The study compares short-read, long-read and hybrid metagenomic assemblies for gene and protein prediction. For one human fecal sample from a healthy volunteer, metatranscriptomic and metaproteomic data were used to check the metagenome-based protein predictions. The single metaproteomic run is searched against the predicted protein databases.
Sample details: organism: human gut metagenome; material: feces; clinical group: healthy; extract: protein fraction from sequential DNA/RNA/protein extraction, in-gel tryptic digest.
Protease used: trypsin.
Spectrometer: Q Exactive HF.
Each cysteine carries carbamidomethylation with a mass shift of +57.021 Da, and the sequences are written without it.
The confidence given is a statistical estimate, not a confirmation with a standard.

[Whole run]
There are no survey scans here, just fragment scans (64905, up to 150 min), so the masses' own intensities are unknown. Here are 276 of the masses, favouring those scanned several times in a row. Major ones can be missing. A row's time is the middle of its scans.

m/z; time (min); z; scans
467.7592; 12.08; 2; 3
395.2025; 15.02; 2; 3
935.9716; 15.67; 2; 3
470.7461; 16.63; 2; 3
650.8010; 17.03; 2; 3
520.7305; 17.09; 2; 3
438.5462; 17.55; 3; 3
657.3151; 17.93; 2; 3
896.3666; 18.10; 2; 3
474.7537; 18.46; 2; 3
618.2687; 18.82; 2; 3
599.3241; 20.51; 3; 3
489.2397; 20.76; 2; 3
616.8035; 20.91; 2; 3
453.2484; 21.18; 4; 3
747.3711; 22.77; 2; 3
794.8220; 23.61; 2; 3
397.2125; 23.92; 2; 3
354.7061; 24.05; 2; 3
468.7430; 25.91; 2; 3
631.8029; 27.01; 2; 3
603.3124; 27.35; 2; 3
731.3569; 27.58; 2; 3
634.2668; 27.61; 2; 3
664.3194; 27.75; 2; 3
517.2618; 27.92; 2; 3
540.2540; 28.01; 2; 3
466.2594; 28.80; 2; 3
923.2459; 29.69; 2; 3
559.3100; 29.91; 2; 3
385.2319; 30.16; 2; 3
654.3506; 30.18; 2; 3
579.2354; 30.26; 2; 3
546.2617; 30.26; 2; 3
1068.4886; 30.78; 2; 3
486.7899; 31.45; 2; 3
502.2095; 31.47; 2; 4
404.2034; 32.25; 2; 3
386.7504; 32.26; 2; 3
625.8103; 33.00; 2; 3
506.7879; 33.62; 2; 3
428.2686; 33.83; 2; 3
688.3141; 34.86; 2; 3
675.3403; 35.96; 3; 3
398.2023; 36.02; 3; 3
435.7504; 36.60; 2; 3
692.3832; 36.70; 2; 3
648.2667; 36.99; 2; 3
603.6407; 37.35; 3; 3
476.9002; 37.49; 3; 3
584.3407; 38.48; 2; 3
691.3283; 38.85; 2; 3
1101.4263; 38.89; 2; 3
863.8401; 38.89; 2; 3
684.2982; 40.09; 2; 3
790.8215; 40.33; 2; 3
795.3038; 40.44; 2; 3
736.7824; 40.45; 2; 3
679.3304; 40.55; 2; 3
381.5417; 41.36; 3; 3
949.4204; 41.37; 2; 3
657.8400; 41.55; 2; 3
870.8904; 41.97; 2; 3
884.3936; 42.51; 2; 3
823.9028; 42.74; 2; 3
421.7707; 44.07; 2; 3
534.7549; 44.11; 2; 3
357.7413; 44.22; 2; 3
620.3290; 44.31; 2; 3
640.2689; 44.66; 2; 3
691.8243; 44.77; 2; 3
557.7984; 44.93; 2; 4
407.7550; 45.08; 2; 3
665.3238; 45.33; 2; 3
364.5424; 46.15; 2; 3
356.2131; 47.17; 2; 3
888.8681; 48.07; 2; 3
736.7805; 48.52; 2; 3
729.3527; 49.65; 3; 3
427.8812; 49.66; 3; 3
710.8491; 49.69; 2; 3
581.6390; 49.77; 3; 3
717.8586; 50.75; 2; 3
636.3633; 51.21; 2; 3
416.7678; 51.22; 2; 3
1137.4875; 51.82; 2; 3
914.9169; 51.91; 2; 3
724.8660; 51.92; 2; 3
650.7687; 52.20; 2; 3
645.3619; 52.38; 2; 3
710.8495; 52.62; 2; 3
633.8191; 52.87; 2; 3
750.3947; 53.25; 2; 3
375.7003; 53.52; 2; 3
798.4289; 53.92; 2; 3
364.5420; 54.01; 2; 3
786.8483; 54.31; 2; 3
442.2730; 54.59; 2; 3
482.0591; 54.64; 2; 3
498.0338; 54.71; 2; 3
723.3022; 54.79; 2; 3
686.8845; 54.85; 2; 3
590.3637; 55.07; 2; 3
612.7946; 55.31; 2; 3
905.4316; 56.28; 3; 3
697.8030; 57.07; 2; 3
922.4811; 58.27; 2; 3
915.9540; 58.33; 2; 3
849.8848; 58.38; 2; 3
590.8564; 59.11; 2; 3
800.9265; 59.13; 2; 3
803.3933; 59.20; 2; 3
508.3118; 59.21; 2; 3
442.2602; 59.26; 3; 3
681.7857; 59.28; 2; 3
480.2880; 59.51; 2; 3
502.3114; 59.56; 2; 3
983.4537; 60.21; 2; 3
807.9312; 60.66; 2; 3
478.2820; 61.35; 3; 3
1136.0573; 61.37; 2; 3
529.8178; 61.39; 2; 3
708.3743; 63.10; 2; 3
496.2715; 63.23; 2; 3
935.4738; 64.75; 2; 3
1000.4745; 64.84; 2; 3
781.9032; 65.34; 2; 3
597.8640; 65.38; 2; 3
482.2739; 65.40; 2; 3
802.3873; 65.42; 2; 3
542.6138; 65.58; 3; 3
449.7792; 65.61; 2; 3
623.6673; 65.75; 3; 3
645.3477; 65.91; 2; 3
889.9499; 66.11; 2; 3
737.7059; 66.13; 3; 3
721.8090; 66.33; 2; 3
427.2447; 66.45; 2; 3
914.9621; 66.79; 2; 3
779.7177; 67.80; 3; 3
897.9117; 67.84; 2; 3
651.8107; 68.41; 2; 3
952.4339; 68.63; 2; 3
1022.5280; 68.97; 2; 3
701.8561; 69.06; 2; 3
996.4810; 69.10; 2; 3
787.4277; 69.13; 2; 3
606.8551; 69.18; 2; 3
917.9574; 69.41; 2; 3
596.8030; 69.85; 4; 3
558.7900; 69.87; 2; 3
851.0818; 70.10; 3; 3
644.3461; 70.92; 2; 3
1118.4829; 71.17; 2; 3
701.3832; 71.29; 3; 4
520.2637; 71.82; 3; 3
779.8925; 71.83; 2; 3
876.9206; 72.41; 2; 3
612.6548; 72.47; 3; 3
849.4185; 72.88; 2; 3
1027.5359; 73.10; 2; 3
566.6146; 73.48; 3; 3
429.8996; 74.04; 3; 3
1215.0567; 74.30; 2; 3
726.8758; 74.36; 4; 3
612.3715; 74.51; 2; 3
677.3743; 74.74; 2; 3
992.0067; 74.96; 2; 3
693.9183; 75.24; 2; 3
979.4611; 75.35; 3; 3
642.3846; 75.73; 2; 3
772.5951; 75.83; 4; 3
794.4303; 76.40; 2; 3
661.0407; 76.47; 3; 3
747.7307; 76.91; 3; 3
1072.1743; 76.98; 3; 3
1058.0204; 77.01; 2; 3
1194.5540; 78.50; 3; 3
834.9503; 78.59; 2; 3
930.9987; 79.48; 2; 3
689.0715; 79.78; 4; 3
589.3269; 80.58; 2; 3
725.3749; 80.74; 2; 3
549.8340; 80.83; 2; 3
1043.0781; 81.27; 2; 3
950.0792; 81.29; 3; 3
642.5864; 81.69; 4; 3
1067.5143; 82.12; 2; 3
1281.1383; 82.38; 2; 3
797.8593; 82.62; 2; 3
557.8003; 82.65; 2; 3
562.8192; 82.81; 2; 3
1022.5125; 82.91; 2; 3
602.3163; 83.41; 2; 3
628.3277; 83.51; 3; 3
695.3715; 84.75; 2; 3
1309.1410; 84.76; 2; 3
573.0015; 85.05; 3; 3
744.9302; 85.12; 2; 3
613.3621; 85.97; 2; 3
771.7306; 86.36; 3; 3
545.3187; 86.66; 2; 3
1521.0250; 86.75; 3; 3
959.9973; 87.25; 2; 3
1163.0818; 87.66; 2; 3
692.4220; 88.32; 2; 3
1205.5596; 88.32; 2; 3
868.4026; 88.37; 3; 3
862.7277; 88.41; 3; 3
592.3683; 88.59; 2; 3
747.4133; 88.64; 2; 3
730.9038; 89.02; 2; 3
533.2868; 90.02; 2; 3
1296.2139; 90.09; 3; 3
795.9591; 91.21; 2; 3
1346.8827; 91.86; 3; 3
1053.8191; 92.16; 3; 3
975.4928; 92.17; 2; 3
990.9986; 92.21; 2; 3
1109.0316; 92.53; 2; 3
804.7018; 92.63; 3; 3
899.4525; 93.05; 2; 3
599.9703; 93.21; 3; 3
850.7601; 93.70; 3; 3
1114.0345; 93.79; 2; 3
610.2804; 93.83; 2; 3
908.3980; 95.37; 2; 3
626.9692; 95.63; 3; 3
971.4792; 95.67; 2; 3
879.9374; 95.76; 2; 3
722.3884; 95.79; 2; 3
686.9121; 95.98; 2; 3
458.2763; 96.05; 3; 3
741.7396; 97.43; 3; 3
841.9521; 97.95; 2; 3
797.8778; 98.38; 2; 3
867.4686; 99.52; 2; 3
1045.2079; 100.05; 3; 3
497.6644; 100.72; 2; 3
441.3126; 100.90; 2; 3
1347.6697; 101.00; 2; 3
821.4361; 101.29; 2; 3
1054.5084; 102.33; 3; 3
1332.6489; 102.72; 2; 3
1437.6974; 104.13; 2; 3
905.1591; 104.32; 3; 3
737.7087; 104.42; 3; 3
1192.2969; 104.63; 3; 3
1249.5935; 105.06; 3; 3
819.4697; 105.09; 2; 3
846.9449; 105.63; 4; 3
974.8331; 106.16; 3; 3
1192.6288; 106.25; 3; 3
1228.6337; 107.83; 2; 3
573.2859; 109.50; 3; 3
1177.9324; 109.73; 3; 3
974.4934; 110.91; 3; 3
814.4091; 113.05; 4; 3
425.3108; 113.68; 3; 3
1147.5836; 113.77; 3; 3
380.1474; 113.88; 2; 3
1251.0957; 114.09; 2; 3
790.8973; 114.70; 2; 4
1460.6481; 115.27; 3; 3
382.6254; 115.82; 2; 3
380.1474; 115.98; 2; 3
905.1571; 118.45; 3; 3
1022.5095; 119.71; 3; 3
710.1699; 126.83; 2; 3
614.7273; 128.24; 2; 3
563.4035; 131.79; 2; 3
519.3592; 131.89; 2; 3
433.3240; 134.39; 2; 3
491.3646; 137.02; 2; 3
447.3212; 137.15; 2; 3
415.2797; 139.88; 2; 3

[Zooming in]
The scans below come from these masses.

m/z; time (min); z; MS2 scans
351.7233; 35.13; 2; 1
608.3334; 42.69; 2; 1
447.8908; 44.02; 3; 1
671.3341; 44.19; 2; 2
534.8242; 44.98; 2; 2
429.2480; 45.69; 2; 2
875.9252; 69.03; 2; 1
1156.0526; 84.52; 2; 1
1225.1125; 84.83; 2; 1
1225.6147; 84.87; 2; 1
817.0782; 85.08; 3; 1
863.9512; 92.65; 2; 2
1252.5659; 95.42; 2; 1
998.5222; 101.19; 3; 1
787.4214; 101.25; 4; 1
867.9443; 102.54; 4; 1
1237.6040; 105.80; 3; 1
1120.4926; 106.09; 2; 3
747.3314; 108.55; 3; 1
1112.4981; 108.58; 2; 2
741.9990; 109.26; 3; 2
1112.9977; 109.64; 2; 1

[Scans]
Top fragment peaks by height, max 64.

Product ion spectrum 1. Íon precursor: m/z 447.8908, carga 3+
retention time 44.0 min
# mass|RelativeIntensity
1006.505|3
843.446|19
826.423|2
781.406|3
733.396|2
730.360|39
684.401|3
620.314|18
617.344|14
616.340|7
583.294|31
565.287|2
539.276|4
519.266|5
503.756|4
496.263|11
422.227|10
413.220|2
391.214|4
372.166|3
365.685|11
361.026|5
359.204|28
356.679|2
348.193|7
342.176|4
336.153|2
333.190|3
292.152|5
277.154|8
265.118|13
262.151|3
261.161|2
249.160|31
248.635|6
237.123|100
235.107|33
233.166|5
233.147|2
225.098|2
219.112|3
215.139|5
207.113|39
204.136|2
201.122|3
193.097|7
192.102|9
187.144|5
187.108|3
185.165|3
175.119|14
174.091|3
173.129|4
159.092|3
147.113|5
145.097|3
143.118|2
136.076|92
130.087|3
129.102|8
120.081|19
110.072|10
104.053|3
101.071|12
Peaks accounted for: 175.119 (y1), 262.151 (y2), 359.204 (y3), 496.263 (y4), 248.635 (y4²⁺), 583.294 (y5), 292.152 (y5²⁺), 730.360 (y6), 365.685 (y6²⁺), 843.446 (y7), 422.227 (y7²⁺), 1006.505 (y8), 503.756 (y8²⁺), 539.276 (y9²⁺), 265.118 (b2), 336.153 (b3), 342.176 (y3-NH3), 565.287 (y5-H2O), 356.679 (y6-H2O²⁺), 826.423 (y7-NH3), 413.220 (y7-H2O²⁺), 237.123 (a2), 207.113 (int. YA-CO), 225.098 (int. SH), 233.166 (int. LF-CO), 235.107 (int. YA), 249.160 (int. YL-CO), 261.161 (int. LF), 277.154 (int. YL), 348.193 (int. AYL), 372.166 (int. FSH), 110.072 (imm(H)), 120.081 (imm(F)), 136.076 (imm(Y))
ID: TYAYLFSHPSR 99%

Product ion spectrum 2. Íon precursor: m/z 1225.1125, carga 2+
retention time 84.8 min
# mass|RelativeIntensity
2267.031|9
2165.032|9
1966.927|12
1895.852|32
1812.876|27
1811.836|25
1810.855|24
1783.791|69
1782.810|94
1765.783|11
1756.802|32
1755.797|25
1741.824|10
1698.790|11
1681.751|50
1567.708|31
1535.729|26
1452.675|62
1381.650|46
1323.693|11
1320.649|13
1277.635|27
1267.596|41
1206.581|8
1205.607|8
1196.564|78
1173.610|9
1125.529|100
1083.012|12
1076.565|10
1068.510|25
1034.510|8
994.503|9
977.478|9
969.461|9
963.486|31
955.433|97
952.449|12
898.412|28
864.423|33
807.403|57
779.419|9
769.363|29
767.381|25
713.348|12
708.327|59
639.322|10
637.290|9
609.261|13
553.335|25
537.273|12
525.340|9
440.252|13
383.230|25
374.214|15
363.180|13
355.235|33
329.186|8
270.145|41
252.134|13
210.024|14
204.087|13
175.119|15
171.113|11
Peaks accounted for: 175.119 (y1), 374.214 (y4), 537.273 (y5), 769.363 (y7), 898.412 (y8), 955.433 (y9), 1068.510 (y10), 1125.529 (y11), 1196.564 (y12), 1267.596 (y13), 1381.650 (y14), 1452.675 (y15), 1567.708 (y16), 1681.751 (y17), 1782.810 (y18), 1966.927 (y20), 1034.510 (y21²⁺), 2165.032 (y22), 1083.012 (y22²⁺), 171.113 (b2), 553.335 (b6), 1323.693 (b14), 1765.783 (y18-NH3), 525.340 (a6), 252.134 (int. PTA-H2O), 270.145 (int. PTA), 383.230 (int. IPTA)
ID: LGIPTALTNDANAAGIGEMTYGAAR via the M+1 peak 99%

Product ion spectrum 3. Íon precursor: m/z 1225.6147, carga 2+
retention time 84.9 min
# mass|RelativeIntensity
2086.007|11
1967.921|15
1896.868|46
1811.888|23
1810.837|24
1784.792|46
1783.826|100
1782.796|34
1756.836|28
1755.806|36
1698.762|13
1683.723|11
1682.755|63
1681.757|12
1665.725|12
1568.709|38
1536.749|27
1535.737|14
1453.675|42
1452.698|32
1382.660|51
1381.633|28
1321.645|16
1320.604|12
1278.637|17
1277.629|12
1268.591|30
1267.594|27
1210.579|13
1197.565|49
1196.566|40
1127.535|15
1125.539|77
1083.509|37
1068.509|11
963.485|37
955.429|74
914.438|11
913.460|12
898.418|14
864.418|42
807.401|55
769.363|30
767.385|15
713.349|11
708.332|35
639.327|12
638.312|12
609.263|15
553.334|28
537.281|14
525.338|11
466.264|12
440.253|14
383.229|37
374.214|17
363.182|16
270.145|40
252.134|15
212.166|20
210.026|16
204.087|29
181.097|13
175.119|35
Peaks accounted for: 175.119 (y1), 374.214 (y4), 537.281 (y5), 769.363 (y7), 898.418 (y8), 955.429 (y9), 1068.509 (y10), 1125.539 (y11), 1196.566 (y12), 1267.594 (y13), 1382.660 (y14), 1453.675 (y15), 1568.709 (y16), 1682.755 (y17), 1783.826 (y18), 1896.868 (y19), 1967.921 (y20), 1083.509 (y22²⁺), 553.334 (b6), 1811.888 (b19), 1665.725 (y17-NH3), 525.338 (a6), 252.134 (int. PTA-H2O), 270.145 (int. PTA), 383.229 (int. IPTA), 1197.565 (y12 isotope), 1268.591 (y13 isotope)
ID: LGIPTALTNDAN(deam)AAGIGEMTYGAAR via the M+1 peak 75%; else LGIPTALTN(deam)DANAAGIGEMTYGAAR via the M+1 peak 10%; else something unlisted 15%

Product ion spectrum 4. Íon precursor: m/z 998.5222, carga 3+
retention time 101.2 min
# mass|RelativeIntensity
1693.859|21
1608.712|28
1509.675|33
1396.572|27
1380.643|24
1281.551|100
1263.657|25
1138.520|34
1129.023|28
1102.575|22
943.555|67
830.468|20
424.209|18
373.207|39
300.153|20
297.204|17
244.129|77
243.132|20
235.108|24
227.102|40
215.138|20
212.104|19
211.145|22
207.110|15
Peaks accounted for: 373.207 (y3), 1281.551 (y11), 1396.572 (y12), 1509.675 (y13), 1608.712 (y14), 830.468 (b8), 943.555 (b9), 215.138 (int. TI), 227.102 (int. EP)
ID: GIYKPVATILTQVVIDPYDDAFAEPEK via the M+1 peak 80%; else GIYKPVATILTQ(deam)VVIDPYDDAFAEPEK 5%
A deamidated peptide is hard to tell from a heavier isotope of the unmodified one.

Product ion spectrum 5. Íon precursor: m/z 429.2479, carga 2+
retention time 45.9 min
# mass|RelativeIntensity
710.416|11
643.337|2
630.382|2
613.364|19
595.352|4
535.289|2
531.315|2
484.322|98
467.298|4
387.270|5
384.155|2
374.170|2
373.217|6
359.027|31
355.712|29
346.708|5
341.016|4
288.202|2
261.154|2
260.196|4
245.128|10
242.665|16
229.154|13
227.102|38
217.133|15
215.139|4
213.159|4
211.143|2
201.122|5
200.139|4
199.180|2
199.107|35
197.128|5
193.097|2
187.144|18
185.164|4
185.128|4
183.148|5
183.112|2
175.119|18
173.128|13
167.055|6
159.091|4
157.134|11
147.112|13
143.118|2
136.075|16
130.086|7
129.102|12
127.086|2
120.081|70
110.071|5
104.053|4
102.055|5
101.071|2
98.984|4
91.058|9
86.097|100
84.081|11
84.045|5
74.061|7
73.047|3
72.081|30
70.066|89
Peaks accounted for: 175.119 (y1), 288.202 (y2), 387.270 (y3), 484.322 (y4), 242.665 (y4²⁺), 613.364 (y5), 710.416 (y6), 355.712 (y6²⁺), 245.128 (b2), 374.170 (b3), 467.298 (y4-NH3), 595.352 (y5-H2O), 346.708 (y6-H2O²⁺), 217.133 (a2), 185.164 (int. VI-CO), 197.128 (int. PV), 199.107 (int. PE-CO), 213.159 (int. VI), 227.102 (int. PE), 70.066 (imm(P)), 72.081 (imm(V)), 84.045 (imm(E-H2O)), 86.097 (imm(L/I)), 102.055 (imm(E)), 120.081 (imm(F))
ID: FPEPVIR 99%

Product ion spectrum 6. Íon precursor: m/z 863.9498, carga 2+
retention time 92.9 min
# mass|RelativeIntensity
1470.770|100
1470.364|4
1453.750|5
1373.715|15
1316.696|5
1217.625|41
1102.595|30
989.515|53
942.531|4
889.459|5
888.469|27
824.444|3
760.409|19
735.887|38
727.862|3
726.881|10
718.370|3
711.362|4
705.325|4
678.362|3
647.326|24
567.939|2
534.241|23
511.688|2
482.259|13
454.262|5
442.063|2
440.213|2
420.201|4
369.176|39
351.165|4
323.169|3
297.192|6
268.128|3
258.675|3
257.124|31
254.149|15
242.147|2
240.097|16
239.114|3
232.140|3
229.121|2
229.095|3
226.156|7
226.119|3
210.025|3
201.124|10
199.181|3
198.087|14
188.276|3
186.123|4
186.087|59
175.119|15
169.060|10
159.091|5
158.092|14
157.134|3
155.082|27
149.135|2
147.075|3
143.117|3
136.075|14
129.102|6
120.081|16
Peaks accounted for: none
ID: no confident match

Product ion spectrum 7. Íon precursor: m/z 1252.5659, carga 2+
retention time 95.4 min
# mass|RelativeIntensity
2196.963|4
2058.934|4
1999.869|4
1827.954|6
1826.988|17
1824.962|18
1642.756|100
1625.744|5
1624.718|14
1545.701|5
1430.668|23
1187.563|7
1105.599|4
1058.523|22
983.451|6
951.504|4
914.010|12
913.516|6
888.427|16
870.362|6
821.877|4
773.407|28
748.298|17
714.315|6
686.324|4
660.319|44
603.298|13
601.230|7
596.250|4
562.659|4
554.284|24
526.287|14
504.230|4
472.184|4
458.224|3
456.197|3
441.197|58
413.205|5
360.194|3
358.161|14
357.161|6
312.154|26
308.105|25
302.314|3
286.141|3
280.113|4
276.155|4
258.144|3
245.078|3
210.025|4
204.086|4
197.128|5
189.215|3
Peaks accounted for: 276.155 (y2), 603.298 (y5), 660.319 (y6), 773.407 (y7), 888.427 (y8), 1058.523 (y10), 1187.563 (y11), 1430.668 (y13), 1545.701 (y14), 1642.756 (y15), 821.877 (y15²⁺), 308.105 (b2), 504.230 (b4), 748.298 (b6), 258.144 (y2-H2O), 1624.718 (y15-H2O), 1625.744 (y15-NH3), 280.113 (a2), 197.128 (int. PV), 245.078 (int. DE), 286.141 (int. GLD), 312.154 (int. PVD), 357.161 (int. CPV), 358.161 (int. DEI), 441.197 (int. PVDE), 472.184 (int. CPVD), 554.284 (int. PVDEI)
ID: FCPVDEIPDGWEGLDIGPETEK via the M+1 peak 99%

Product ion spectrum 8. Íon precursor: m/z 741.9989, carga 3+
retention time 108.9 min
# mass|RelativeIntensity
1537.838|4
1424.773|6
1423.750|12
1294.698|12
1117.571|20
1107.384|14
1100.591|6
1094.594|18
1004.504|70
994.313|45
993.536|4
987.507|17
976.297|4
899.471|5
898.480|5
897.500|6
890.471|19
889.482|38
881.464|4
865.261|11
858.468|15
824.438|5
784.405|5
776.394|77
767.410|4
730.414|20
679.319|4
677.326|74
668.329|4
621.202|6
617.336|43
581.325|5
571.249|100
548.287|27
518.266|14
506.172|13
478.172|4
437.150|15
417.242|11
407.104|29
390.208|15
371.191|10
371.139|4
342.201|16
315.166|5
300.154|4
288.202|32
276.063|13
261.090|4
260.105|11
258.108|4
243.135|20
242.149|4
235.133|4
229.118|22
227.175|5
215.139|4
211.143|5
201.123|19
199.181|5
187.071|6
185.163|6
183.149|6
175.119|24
Peaks accounted for: 175.119 (y1), 288.202 (y2), 417.242 (y3), 548.287 (y4), 677.326 (y5), 776.394 (y6), 889.482 (y7), 1004.504 (y8), 1117.571 (y9), 276.063 (b2), 407.104 (b3), 506.172 (b4), 621.202 (b5), 865.261 (b7), 994.313 (b8), 1107.384 (b9), 976.297 (b8-H2O), 199.181 (int. LL-CO), 201.123 (int. LD-CO), 215.139 (int. EL-CO), 227.175 (int. LL), 229.118 (int. LD), 243.135 (int. EL), 261.090 (int. EM), 342.201 (int. LLD)
ID: CDMVDDEELLDLVEMEIR 99%

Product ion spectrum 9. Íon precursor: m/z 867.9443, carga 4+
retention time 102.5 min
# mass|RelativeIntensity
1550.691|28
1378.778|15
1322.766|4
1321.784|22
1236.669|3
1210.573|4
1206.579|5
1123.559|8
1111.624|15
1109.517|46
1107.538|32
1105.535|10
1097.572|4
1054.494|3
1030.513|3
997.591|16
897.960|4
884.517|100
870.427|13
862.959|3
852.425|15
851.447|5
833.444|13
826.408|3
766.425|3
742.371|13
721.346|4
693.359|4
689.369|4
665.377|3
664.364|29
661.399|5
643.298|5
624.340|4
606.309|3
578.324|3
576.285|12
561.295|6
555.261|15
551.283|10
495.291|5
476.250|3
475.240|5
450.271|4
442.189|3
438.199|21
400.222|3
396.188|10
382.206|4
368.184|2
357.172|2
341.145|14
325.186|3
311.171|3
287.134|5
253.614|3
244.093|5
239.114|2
Peaks accounted for: 475.240 (y4), 576.285 (y5), 689.369 (y6), 852.425 (y7), 1109.517 (y9), 555.261 (y9²⁺), 1210.573 (y10), 1550.691 (y13), 1107.538 (y20²⁺), 287.134 (b3), 400.222 (b4), 643.298 (b7), 742.371 (b8), 870.427 (b9), 382.206 (b4-H2O), 1123.559 (b12-H2O), 1236.669 (b13-H2O), 244.093 (int. GDA), 325.186 (int. LPN), 341.145 (int. PNE), 438.199 (int. PPAGD), 442.189 (int. PNET), 551.283 (int. PPAGDI)
ID: SAQLGDAVQLASLPPAGDILPNETPCYITGWGR via the M+1 peak 90%

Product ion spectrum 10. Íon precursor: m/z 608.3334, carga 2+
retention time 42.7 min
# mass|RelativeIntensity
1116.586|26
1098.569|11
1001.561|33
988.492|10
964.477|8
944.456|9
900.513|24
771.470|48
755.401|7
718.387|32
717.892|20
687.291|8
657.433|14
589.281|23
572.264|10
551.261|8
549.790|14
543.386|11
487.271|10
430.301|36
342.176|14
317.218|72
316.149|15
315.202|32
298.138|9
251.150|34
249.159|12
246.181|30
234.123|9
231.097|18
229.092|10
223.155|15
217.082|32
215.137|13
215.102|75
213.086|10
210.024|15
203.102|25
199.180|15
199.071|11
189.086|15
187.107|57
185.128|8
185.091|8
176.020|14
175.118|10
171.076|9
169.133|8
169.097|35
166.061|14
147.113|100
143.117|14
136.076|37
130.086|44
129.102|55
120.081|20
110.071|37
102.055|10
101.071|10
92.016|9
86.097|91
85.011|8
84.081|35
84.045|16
Peaks accounted for: 147.113 (y1), 246.181 (y2), 317.218 (y3), 430.301 (y4), 543.386 (y5), 657.433 (y6), 771.470 (y7), 900.513 (y8), 1001.561 (y9), 1116.586 (y10), 215.102 (b2), 316.149 (b3), 129.102 (y1-H2O), 130.086 (y1-NH3), 1098.569 (y10-H2O), 549.790 (y10-H2O²⁺), 298.138 (b3-H2O), 187.107 (a2), 185.128 (int. IA), 189.086 (int. DT-CO), 199.071 (int. DT-H2O), 203.102 (int. TE-CO), 213.086 (int. TE-H2O), 217.082 (int. DT), 229.092 (int. NN), 231.097 (int. TE), 342.176 (int. NNL), 84.045 (imm(E-H2O)), 84.081 (imm(K-NH3)), 86.097 (imm(L/I)), 102.055 (imm(E))
ID: VDTENNLIAVK 99%

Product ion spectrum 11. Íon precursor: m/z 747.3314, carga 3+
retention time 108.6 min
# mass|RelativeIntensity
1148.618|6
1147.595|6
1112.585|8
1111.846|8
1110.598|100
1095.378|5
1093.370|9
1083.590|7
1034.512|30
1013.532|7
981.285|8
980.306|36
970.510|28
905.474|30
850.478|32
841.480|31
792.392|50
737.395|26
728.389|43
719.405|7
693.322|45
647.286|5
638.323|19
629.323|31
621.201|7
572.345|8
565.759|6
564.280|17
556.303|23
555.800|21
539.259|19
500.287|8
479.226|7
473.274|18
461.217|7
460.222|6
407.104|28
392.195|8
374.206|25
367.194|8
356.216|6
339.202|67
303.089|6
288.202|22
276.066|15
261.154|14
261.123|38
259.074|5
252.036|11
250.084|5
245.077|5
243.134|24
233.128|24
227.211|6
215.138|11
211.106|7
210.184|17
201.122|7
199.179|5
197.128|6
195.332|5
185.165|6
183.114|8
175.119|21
Relative to scan 8, the neutral mass is about 16.00 Da heavier. Recurring here: scan 8's b2, b3, b5, y1 and y2. Moved by the same mass: that scan's y4 to 564.280, y5 to 693.322, y6 to 792.392, y7 to 905.474.
Peaks accounted for: 175.119 (y1), 288.202 (y2), 564.280 (y4), 693.322 (y5), 792.392 (y6), 905.474 (y7), 276.066 (b2), 407.104 (b3), 621.201 (b5), 629.323 (y5-CH4SO), 728.389 (y6-CH4SO), 841.480 (y7-CH4SO), 356.216 (int. ELL)
ID: CDMVDDEELLDLVEM(ox)EIR 99%
Further peaks fit a co-eluting peptide: QVGVPYIVVFMNK, charge 2, m/z 747.41; its peaks: 261.154 (y2), 392.195 (y3), 737.395 (y6), 850.478 (y7), 1110.598 (y9)

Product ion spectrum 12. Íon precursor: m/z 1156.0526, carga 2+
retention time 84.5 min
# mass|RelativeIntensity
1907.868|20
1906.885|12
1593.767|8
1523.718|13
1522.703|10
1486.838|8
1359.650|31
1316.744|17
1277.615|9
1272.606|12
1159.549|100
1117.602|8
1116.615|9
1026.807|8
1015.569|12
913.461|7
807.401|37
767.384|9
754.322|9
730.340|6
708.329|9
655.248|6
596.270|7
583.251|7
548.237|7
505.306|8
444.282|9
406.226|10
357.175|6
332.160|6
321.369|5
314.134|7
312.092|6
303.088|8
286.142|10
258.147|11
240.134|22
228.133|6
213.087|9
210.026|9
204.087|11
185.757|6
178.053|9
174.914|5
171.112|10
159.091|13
Peaks accounted for: 406.226 (y4), 505.306 (y5), 1159.549 (y10), 1272.606 (y11), 1359.650 (y12), 1522.703 (y13), 1593.767 (y14), 1906.885 (y17), 171.112 (b2), 258.147 (b3), 240.134 (b3-H2O), 213.087 (int. PD), 314.134 (int. PDT), 332.160 (int. SFP), 548.237 (int. PDTAY), 655.248 (int. PCYYA), 754.322 (int. PCYYAV), 1523.718 (y13 isotope)
ID: AVSFPDTAYSLPCYYAVTGTK 99%

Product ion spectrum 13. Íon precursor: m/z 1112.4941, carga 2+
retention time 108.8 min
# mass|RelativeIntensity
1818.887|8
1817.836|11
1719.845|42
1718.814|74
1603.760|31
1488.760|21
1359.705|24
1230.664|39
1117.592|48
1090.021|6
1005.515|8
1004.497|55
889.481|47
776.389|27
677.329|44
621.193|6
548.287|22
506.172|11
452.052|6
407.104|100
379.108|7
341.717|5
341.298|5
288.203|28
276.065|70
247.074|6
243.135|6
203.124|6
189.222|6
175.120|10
The same neutral mass as scan 8, at another charge and at about the same time. Shared peaks include that scan's y1, y2, y4, y5, y6, y7, y8 and y9.
Peaks accounted for: 175.120 (y1), 288.203 (y2), 548.287 (y4), 677.329 (y5), 776.389 (y6), 889.481 (y7), 1004.497 (y8), 1117.592 (y9), 1230.664 (y10), 1359.705 (y11), 1488.760 (y12), 1603.760 (y13), 1718.814 (y14), 276.065 (b2), 407.104 (b3), 506.172 (b4), 621.193 (b5), 379.108 (a3), 243.135 (int. EL), 247.074 (int. DM)
ID: CDMVDDEELLDLVEMEIR 99%

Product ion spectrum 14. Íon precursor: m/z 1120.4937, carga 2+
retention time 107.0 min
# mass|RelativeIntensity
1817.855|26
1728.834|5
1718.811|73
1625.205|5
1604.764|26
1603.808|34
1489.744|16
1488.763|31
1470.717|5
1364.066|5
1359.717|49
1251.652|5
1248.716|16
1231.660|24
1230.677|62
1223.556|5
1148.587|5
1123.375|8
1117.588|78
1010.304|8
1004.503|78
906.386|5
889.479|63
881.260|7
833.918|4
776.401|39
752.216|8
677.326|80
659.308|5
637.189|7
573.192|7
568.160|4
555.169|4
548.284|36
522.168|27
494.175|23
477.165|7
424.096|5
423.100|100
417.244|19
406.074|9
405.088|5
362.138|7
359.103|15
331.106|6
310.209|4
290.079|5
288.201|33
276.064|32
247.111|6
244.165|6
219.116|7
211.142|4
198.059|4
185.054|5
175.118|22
Same neutral mass as scan 11, at another charge, but 2 min earlier. A modification may sit on another residue here, which would move the fragments between the two sites. Shared peaks include that scan's b2, y1 and y2.
Peaks accounted for: 175.118 (y1), 288.201 (y2), 417.244 (y3), 548.284 (y4), 677.326 (y5), 776.401 (y6), 889.479 (y7), 1004.503 (y8), 1117.588 (y9), 1230.677 (y10), 1359.717 (y11), 1488.763 (y12), 1718.811 (y14), 1817.855 (y15), 276.064 (b2), 423.100 (b3), 522.168 (b4), 637.189 (b5), 752.216 (b6), 881.260 (b7), 1010.304 (b8), 1123.375 (b9), 659.308 (y5-H2O), 359.103 (b3-CH4SO), 405.088 (b3-H2O), 573.192 (b5-CH4SO), 494.175 (a4), 219.116 (int. M(ox)V-CO), 247.111 (int. M(ox)V), 362.138 (int. DM(ox)V), 477.165 (int. DM(ox)VD)
ID: CDM(ox)VDDEELLDLVEMEIR 99%

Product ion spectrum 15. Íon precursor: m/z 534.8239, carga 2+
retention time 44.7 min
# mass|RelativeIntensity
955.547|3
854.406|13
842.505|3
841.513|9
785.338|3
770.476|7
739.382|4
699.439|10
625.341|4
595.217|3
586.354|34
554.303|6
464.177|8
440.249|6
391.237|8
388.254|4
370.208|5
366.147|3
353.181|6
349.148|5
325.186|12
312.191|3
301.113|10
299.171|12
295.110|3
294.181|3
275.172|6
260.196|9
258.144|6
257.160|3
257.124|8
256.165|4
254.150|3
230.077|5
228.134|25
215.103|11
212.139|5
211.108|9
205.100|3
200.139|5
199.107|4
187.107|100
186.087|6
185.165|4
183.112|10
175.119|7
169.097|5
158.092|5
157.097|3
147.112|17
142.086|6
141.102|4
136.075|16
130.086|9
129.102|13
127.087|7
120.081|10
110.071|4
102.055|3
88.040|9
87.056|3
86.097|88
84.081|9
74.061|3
Peaks accounted for: 147.112 (y1), 275.172 (y2), 388.254 (y3), 586.354 (y5), 699.439 (y6), 770.476 (y7), 841.513 (y8), 955.547 (y9), 228.134 (b2), 299.171 (b3), 370.208 (b4), 129.102 (y1-H2O), 130.086 (y1-NH3), 257.160 (y2-H2O), 258.144 (y2-NH3), 211.108 (b2-NH3), 353.181 (b4-NH3), 200.139 (a2), 158.092 (int. NA-CO), 186.087 (int. NA), 199.107 (int. PT), 256.165 (int. AAL), 257.124 (int. NAA), 294.181 (int. LPT-H2O), 312.191 (int. LPT), 440.249 (int. PTIQ), 74.061 (imm(T)), 84.081 (imm(K-NH3)), 86.097 (imm(L/I)), 87.056 (imm(N))
ID: INAALPTIQK 99%
Further peaks fit a co-eluting peptide: DVDNAYMIK, charge 2, m/z 534.75; its peaks: 215.103 (b2), 260.196 (y2), 391.237 (y3), 554.303 (y4), 625.341 (y5), 739.382 (y6), 854.406 (y7)

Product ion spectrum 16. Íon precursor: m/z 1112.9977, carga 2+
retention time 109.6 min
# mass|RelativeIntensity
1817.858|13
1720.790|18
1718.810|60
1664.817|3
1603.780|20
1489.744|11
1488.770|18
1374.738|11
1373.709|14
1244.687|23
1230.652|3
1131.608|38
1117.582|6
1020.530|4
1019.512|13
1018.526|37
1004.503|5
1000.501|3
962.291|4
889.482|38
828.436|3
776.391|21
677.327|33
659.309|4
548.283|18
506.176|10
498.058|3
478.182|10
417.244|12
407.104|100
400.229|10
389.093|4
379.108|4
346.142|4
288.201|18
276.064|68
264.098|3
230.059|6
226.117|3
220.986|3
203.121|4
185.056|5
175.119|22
Peaks accounted for: 175.119 (y1), 288.201 (y2), 417.244 (y3), 548.283 (y4), 677.327 (y5), 776.391 (y6), 889.482 (y7), 1004.503 (y8), 1117.582 (y9), 1488.770 (y12), 1603.780 (y13), 1718.810 (y14), 1817.858 (y15), 276.064 (b2), 407.104 (b3), 506.176 (b4), 659.309 (y5-H2O), 389.093 (b3-H2O), 379.108 (a3), 346.142 (int. DMV)
ID: CDMVDDEELLDLVEMEIR via the M+1 peak 99%

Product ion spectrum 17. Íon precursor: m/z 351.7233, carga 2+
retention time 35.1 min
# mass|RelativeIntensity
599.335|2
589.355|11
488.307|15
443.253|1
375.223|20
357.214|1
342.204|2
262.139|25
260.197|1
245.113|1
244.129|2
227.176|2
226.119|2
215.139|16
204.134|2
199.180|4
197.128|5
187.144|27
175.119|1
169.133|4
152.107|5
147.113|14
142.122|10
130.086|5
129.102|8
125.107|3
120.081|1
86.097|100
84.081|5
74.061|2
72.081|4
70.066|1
Peaks accounted for: 262.139 (y3), 375.223 (y4), 488.307 (y5), 215.139 (b2), 244.129 (y3-H2O), 357.214 (y4-H2O), 197.128 (b2-H2O), 74.061 (a1), 187.144 (a2), 199.180 (int. LL-CO), 227.176 (int. LL), 72.081 (imm(V)), 86.097 (imm(L/I))
ID: TLLLGVS 85%; else something unlisted 15%

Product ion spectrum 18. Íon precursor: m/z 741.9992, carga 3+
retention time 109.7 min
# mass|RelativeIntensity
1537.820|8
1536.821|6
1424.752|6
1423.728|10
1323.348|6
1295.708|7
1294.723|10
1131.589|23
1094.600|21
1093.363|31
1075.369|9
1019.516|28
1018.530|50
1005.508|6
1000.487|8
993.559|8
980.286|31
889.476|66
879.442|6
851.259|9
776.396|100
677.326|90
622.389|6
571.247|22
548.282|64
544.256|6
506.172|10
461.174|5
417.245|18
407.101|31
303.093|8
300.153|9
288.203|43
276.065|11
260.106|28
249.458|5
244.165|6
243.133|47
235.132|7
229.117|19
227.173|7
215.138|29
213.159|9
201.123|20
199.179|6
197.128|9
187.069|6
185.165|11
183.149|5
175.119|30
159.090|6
The same precursor as scan 8. The peaks in common include that scan's b4, y1, y2, y3, y4, y5, y6 and y7.
Peaks accounted for: 175.119 (y1), 288.203 (y2), 417.245 (y3), 548.282 (y4), 677.326 (y5), 776.396 (y6), 889.476 (y7), 276.065 (b2), 407.101 (b3), 506.172 (b4), 185.165 (int. LV-CO), 199.179 (int. LL-CO), 201.123 (int. LD-CO), 213.159 (int. LV), 215.138 (int. EL-CO), 227.173 (int. LL), 229.117 (int. LD), 243.133 (int. EL)
ID: CDMVDDEELLDLVEMEIR 99%

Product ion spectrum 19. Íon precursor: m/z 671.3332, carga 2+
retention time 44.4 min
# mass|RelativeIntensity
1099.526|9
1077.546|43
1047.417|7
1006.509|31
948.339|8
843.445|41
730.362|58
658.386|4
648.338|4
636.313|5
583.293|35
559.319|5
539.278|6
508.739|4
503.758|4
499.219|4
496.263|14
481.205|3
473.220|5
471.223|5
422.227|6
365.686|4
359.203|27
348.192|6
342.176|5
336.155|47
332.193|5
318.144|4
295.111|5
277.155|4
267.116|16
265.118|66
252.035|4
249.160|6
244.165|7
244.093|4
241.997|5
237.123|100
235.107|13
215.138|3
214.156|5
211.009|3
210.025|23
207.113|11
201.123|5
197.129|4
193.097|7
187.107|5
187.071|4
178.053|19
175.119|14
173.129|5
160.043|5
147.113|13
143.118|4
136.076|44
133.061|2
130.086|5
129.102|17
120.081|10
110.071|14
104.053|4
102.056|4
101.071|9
The same neutral mass as scan 1, at another charge and at about the same time. Recurring here: scan 1's y5, y6, y6²⁺, y7, y7²⁺, y8, y8²⁺ and y9²⁺.
Peaks accounted for: 175.119 (y1), 359.203 (y3), 496.263 (y4), 583.293 (y5), 730.362 (y6), 365.686 (y6²⁺), 843.445 (y7), 422.227 (y7²⁺), 1006.509 (y8), 503.758 (y8²⁺), 1077.546 (y9), 539.278 (y9²⁺), 265.118 (b2), 336.155 (b3), 499.219 (b4), 342.176 (y3-NH3), 318.144 (b3-H2O), 481.205 (b4-H2O), 237.123 (a2), 471.223 (a4), 207.113 (int. YA-CO), 235.107 (int. YA), 249.160 (int. YL-CO), 277.155 (int. YL), 348.192 (int. AYL), 110.071 (imm(H)), 120.081 (imm(F)), 136.076 (imm(Y))
ID: TYAYLFSHPSR 99%

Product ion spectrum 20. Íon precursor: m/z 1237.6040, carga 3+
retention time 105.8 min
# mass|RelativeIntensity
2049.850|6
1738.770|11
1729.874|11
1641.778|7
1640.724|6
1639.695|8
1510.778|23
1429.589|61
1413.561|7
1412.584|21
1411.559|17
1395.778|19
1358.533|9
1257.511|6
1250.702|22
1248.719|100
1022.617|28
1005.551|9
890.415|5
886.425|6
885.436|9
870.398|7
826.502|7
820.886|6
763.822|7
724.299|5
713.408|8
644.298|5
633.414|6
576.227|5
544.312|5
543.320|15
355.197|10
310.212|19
Peaks accounted for: 543.320 (y5), 713.408 (y7), 826.502 (y8), 1022.617 (y10), 1248.719 (y12), 1395.778 (y13), 1510.778 (y14), 1257.511 (b11), 1358.533 (b12), 1429.589 (b13), 763.822 (b14²⁺), 1639.695 (b15), 1738.770 (b16), 355.197 (y3-H2O), 1411.559 (b13-H2O), 310.212 (int. PIV)
ID: DIHTGDTLCDETAPIVLESMDFPEPVIGIAVEPK via the M+2 peak 90%

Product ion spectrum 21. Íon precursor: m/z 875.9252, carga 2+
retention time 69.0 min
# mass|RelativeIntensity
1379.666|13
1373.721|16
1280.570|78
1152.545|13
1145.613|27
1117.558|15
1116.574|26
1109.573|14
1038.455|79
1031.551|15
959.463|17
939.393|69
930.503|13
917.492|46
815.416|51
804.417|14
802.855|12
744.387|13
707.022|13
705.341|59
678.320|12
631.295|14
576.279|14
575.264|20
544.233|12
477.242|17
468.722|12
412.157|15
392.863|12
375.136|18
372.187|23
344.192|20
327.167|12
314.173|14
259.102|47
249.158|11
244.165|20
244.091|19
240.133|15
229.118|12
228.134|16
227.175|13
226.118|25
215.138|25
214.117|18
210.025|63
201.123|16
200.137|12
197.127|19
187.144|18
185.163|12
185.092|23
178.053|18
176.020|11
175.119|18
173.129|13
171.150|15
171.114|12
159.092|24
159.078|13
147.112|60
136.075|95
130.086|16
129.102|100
Peaks accounted for: 147.112 (y1), 477.242 (y4), 939.393 (y8), 1038.455 (y9), 576.279 (y10²⁺), 1280.570 (y11), 1379.666 (y12), 259.102 (b3), 372.187 (b4), 129.102 (y1-H2O), 130.086 (y1-NH3), 344.192 (a4), 159.092 (imm(W))
ID: GSNLVEIVSTCNSGWK 99%

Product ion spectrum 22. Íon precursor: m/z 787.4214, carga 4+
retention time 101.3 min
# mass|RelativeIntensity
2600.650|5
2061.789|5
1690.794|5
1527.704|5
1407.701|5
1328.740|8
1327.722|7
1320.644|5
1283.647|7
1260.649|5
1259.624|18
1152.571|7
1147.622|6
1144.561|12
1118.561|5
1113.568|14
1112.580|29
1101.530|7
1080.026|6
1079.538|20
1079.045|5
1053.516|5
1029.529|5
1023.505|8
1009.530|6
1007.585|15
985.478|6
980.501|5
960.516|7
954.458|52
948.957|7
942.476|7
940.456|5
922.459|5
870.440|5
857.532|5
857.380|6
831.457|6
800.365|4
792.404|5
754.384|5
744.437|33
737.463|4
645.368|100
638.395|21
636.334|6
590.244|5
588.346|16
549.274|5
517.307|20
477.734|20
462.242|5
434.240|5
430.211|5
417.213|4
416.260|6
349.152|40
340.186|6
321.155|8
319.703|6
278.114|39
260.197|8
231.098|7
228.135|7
Peaks accounted for: 416.260 (y4), 517.307 (y5), 588.346 (y6), 645.368 (y7), 744.437 (y8), 857.532 (y9), 1327.722 (y13), 231.098 (b2), 800.365 (b7), 1283.647 (b12), 1079.045 (b19²⁺), 1144.561 (b20²⁺), 1053.516 (b10-H2O), 1152.571 (b11-H2O), 228.135 (int. VGA), 340.186 (int. PEI), 1079.538 (b19²⁺ isotope)
ID: TEPYTHALASVINEYKPEIMLVGATAIGR via the M+2 peak 85%; else something unlisted 15%

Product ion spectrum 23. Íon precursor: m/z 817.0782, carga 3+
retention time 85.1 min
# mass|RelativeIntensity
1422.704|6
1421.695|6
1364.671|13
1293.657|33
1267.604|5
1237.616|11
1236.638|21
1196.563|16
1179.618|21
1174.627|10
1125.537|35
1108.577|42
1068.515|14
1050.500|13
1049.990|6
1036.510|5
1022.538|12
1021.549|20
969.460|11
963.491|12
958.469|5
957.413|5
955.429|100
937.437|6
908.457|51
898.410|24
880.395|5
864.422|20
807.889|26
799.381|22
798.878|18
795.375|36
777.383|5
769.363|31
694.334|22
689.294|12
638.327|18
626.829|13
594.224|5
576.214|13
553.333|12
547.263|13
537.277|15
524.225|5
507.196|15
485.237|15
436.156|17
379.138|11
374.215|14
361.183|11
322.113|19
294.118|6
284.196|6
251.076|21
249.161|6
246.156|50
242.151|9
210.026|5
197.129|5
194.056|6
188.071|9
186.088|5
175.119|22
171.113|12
Peaks accounted for: 175.119 (y1), 246.156 (y2), 374.215 (y4), 537.277 (y5), 638.327 (y6), 769.363 (y7), 898.410 (y8), 955.429 (y9), 1068.515 (y10), 1125.537 (y11), 1196.563 (y12), 1267.604 (y13), 171.113 (b2), 284.196 (b3), 553.333 (b6), 880.395 (y8-H2O), 1050.500 (y10-H2O), 242.151 (int. AGI)
ID: LGIPTALTNDANAAGIGEMTYGAAR via the M+1 peak 95%

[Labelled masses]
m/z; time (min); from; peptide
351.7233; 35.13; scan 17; TLLLGVS
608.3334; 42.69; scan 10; VDTENNLIAVK
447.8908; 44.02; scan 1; TYAYLFSHPSR
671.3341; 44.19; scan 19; TYAYLFSHPSR
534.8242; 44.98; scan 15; INAALPTIQK
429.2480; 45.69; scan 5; FPEPVIR
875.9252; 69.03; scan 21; GSNLVEIVSTCNSGWK
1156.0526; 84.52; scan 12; AVSFPDTAYSLPCYYAVTGTK
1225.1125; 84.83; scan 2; LGIPTALTNDANAAGIGEMTYGAAR via the M+1 peak
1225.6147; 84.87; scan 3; LGIPTALTNDAN(deam)AAGIGEMTYGAAR via the M+1 peak (uncertain)
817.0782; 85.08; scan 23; LGIPTALTNDANAAGIGEMTYGAAR via the M+1 peak
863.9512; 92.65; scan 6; unknown
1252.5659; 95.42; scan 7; FCPVDEIPDGWEGLDIGPETEK via the M+1 peak
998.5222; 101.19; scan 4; GIYKPVATILTQVVIDPYDDAFAEPEK via the M+1 peak (uncertain)
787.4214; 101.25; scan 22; TEPYTHALASVINEYKPEIMLVGATAIGR via the M+2 peak
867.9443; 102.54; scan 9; SAQLGDAVQLASLPPAGDILPNETPCYITGWGR via the M+1 peak
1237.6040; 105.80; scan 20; DIHTGDTLCDETAPIVLESMDFPEPVIGIAVEPK via the M+2 peak
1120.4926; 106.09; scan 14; CDM(ox)VDDEELLDLVEMEIR
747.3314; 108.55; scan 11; CDMVDDEELLDLVEM(ox)EIR
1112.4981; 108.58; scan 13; CDMVDDEELLDLVEMEIR
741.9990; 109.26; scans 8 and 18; CDMVDDEELLDLVEMEIR
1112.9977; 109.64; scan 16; CDMVDDEELLDLVEMEIR via the M+1 peak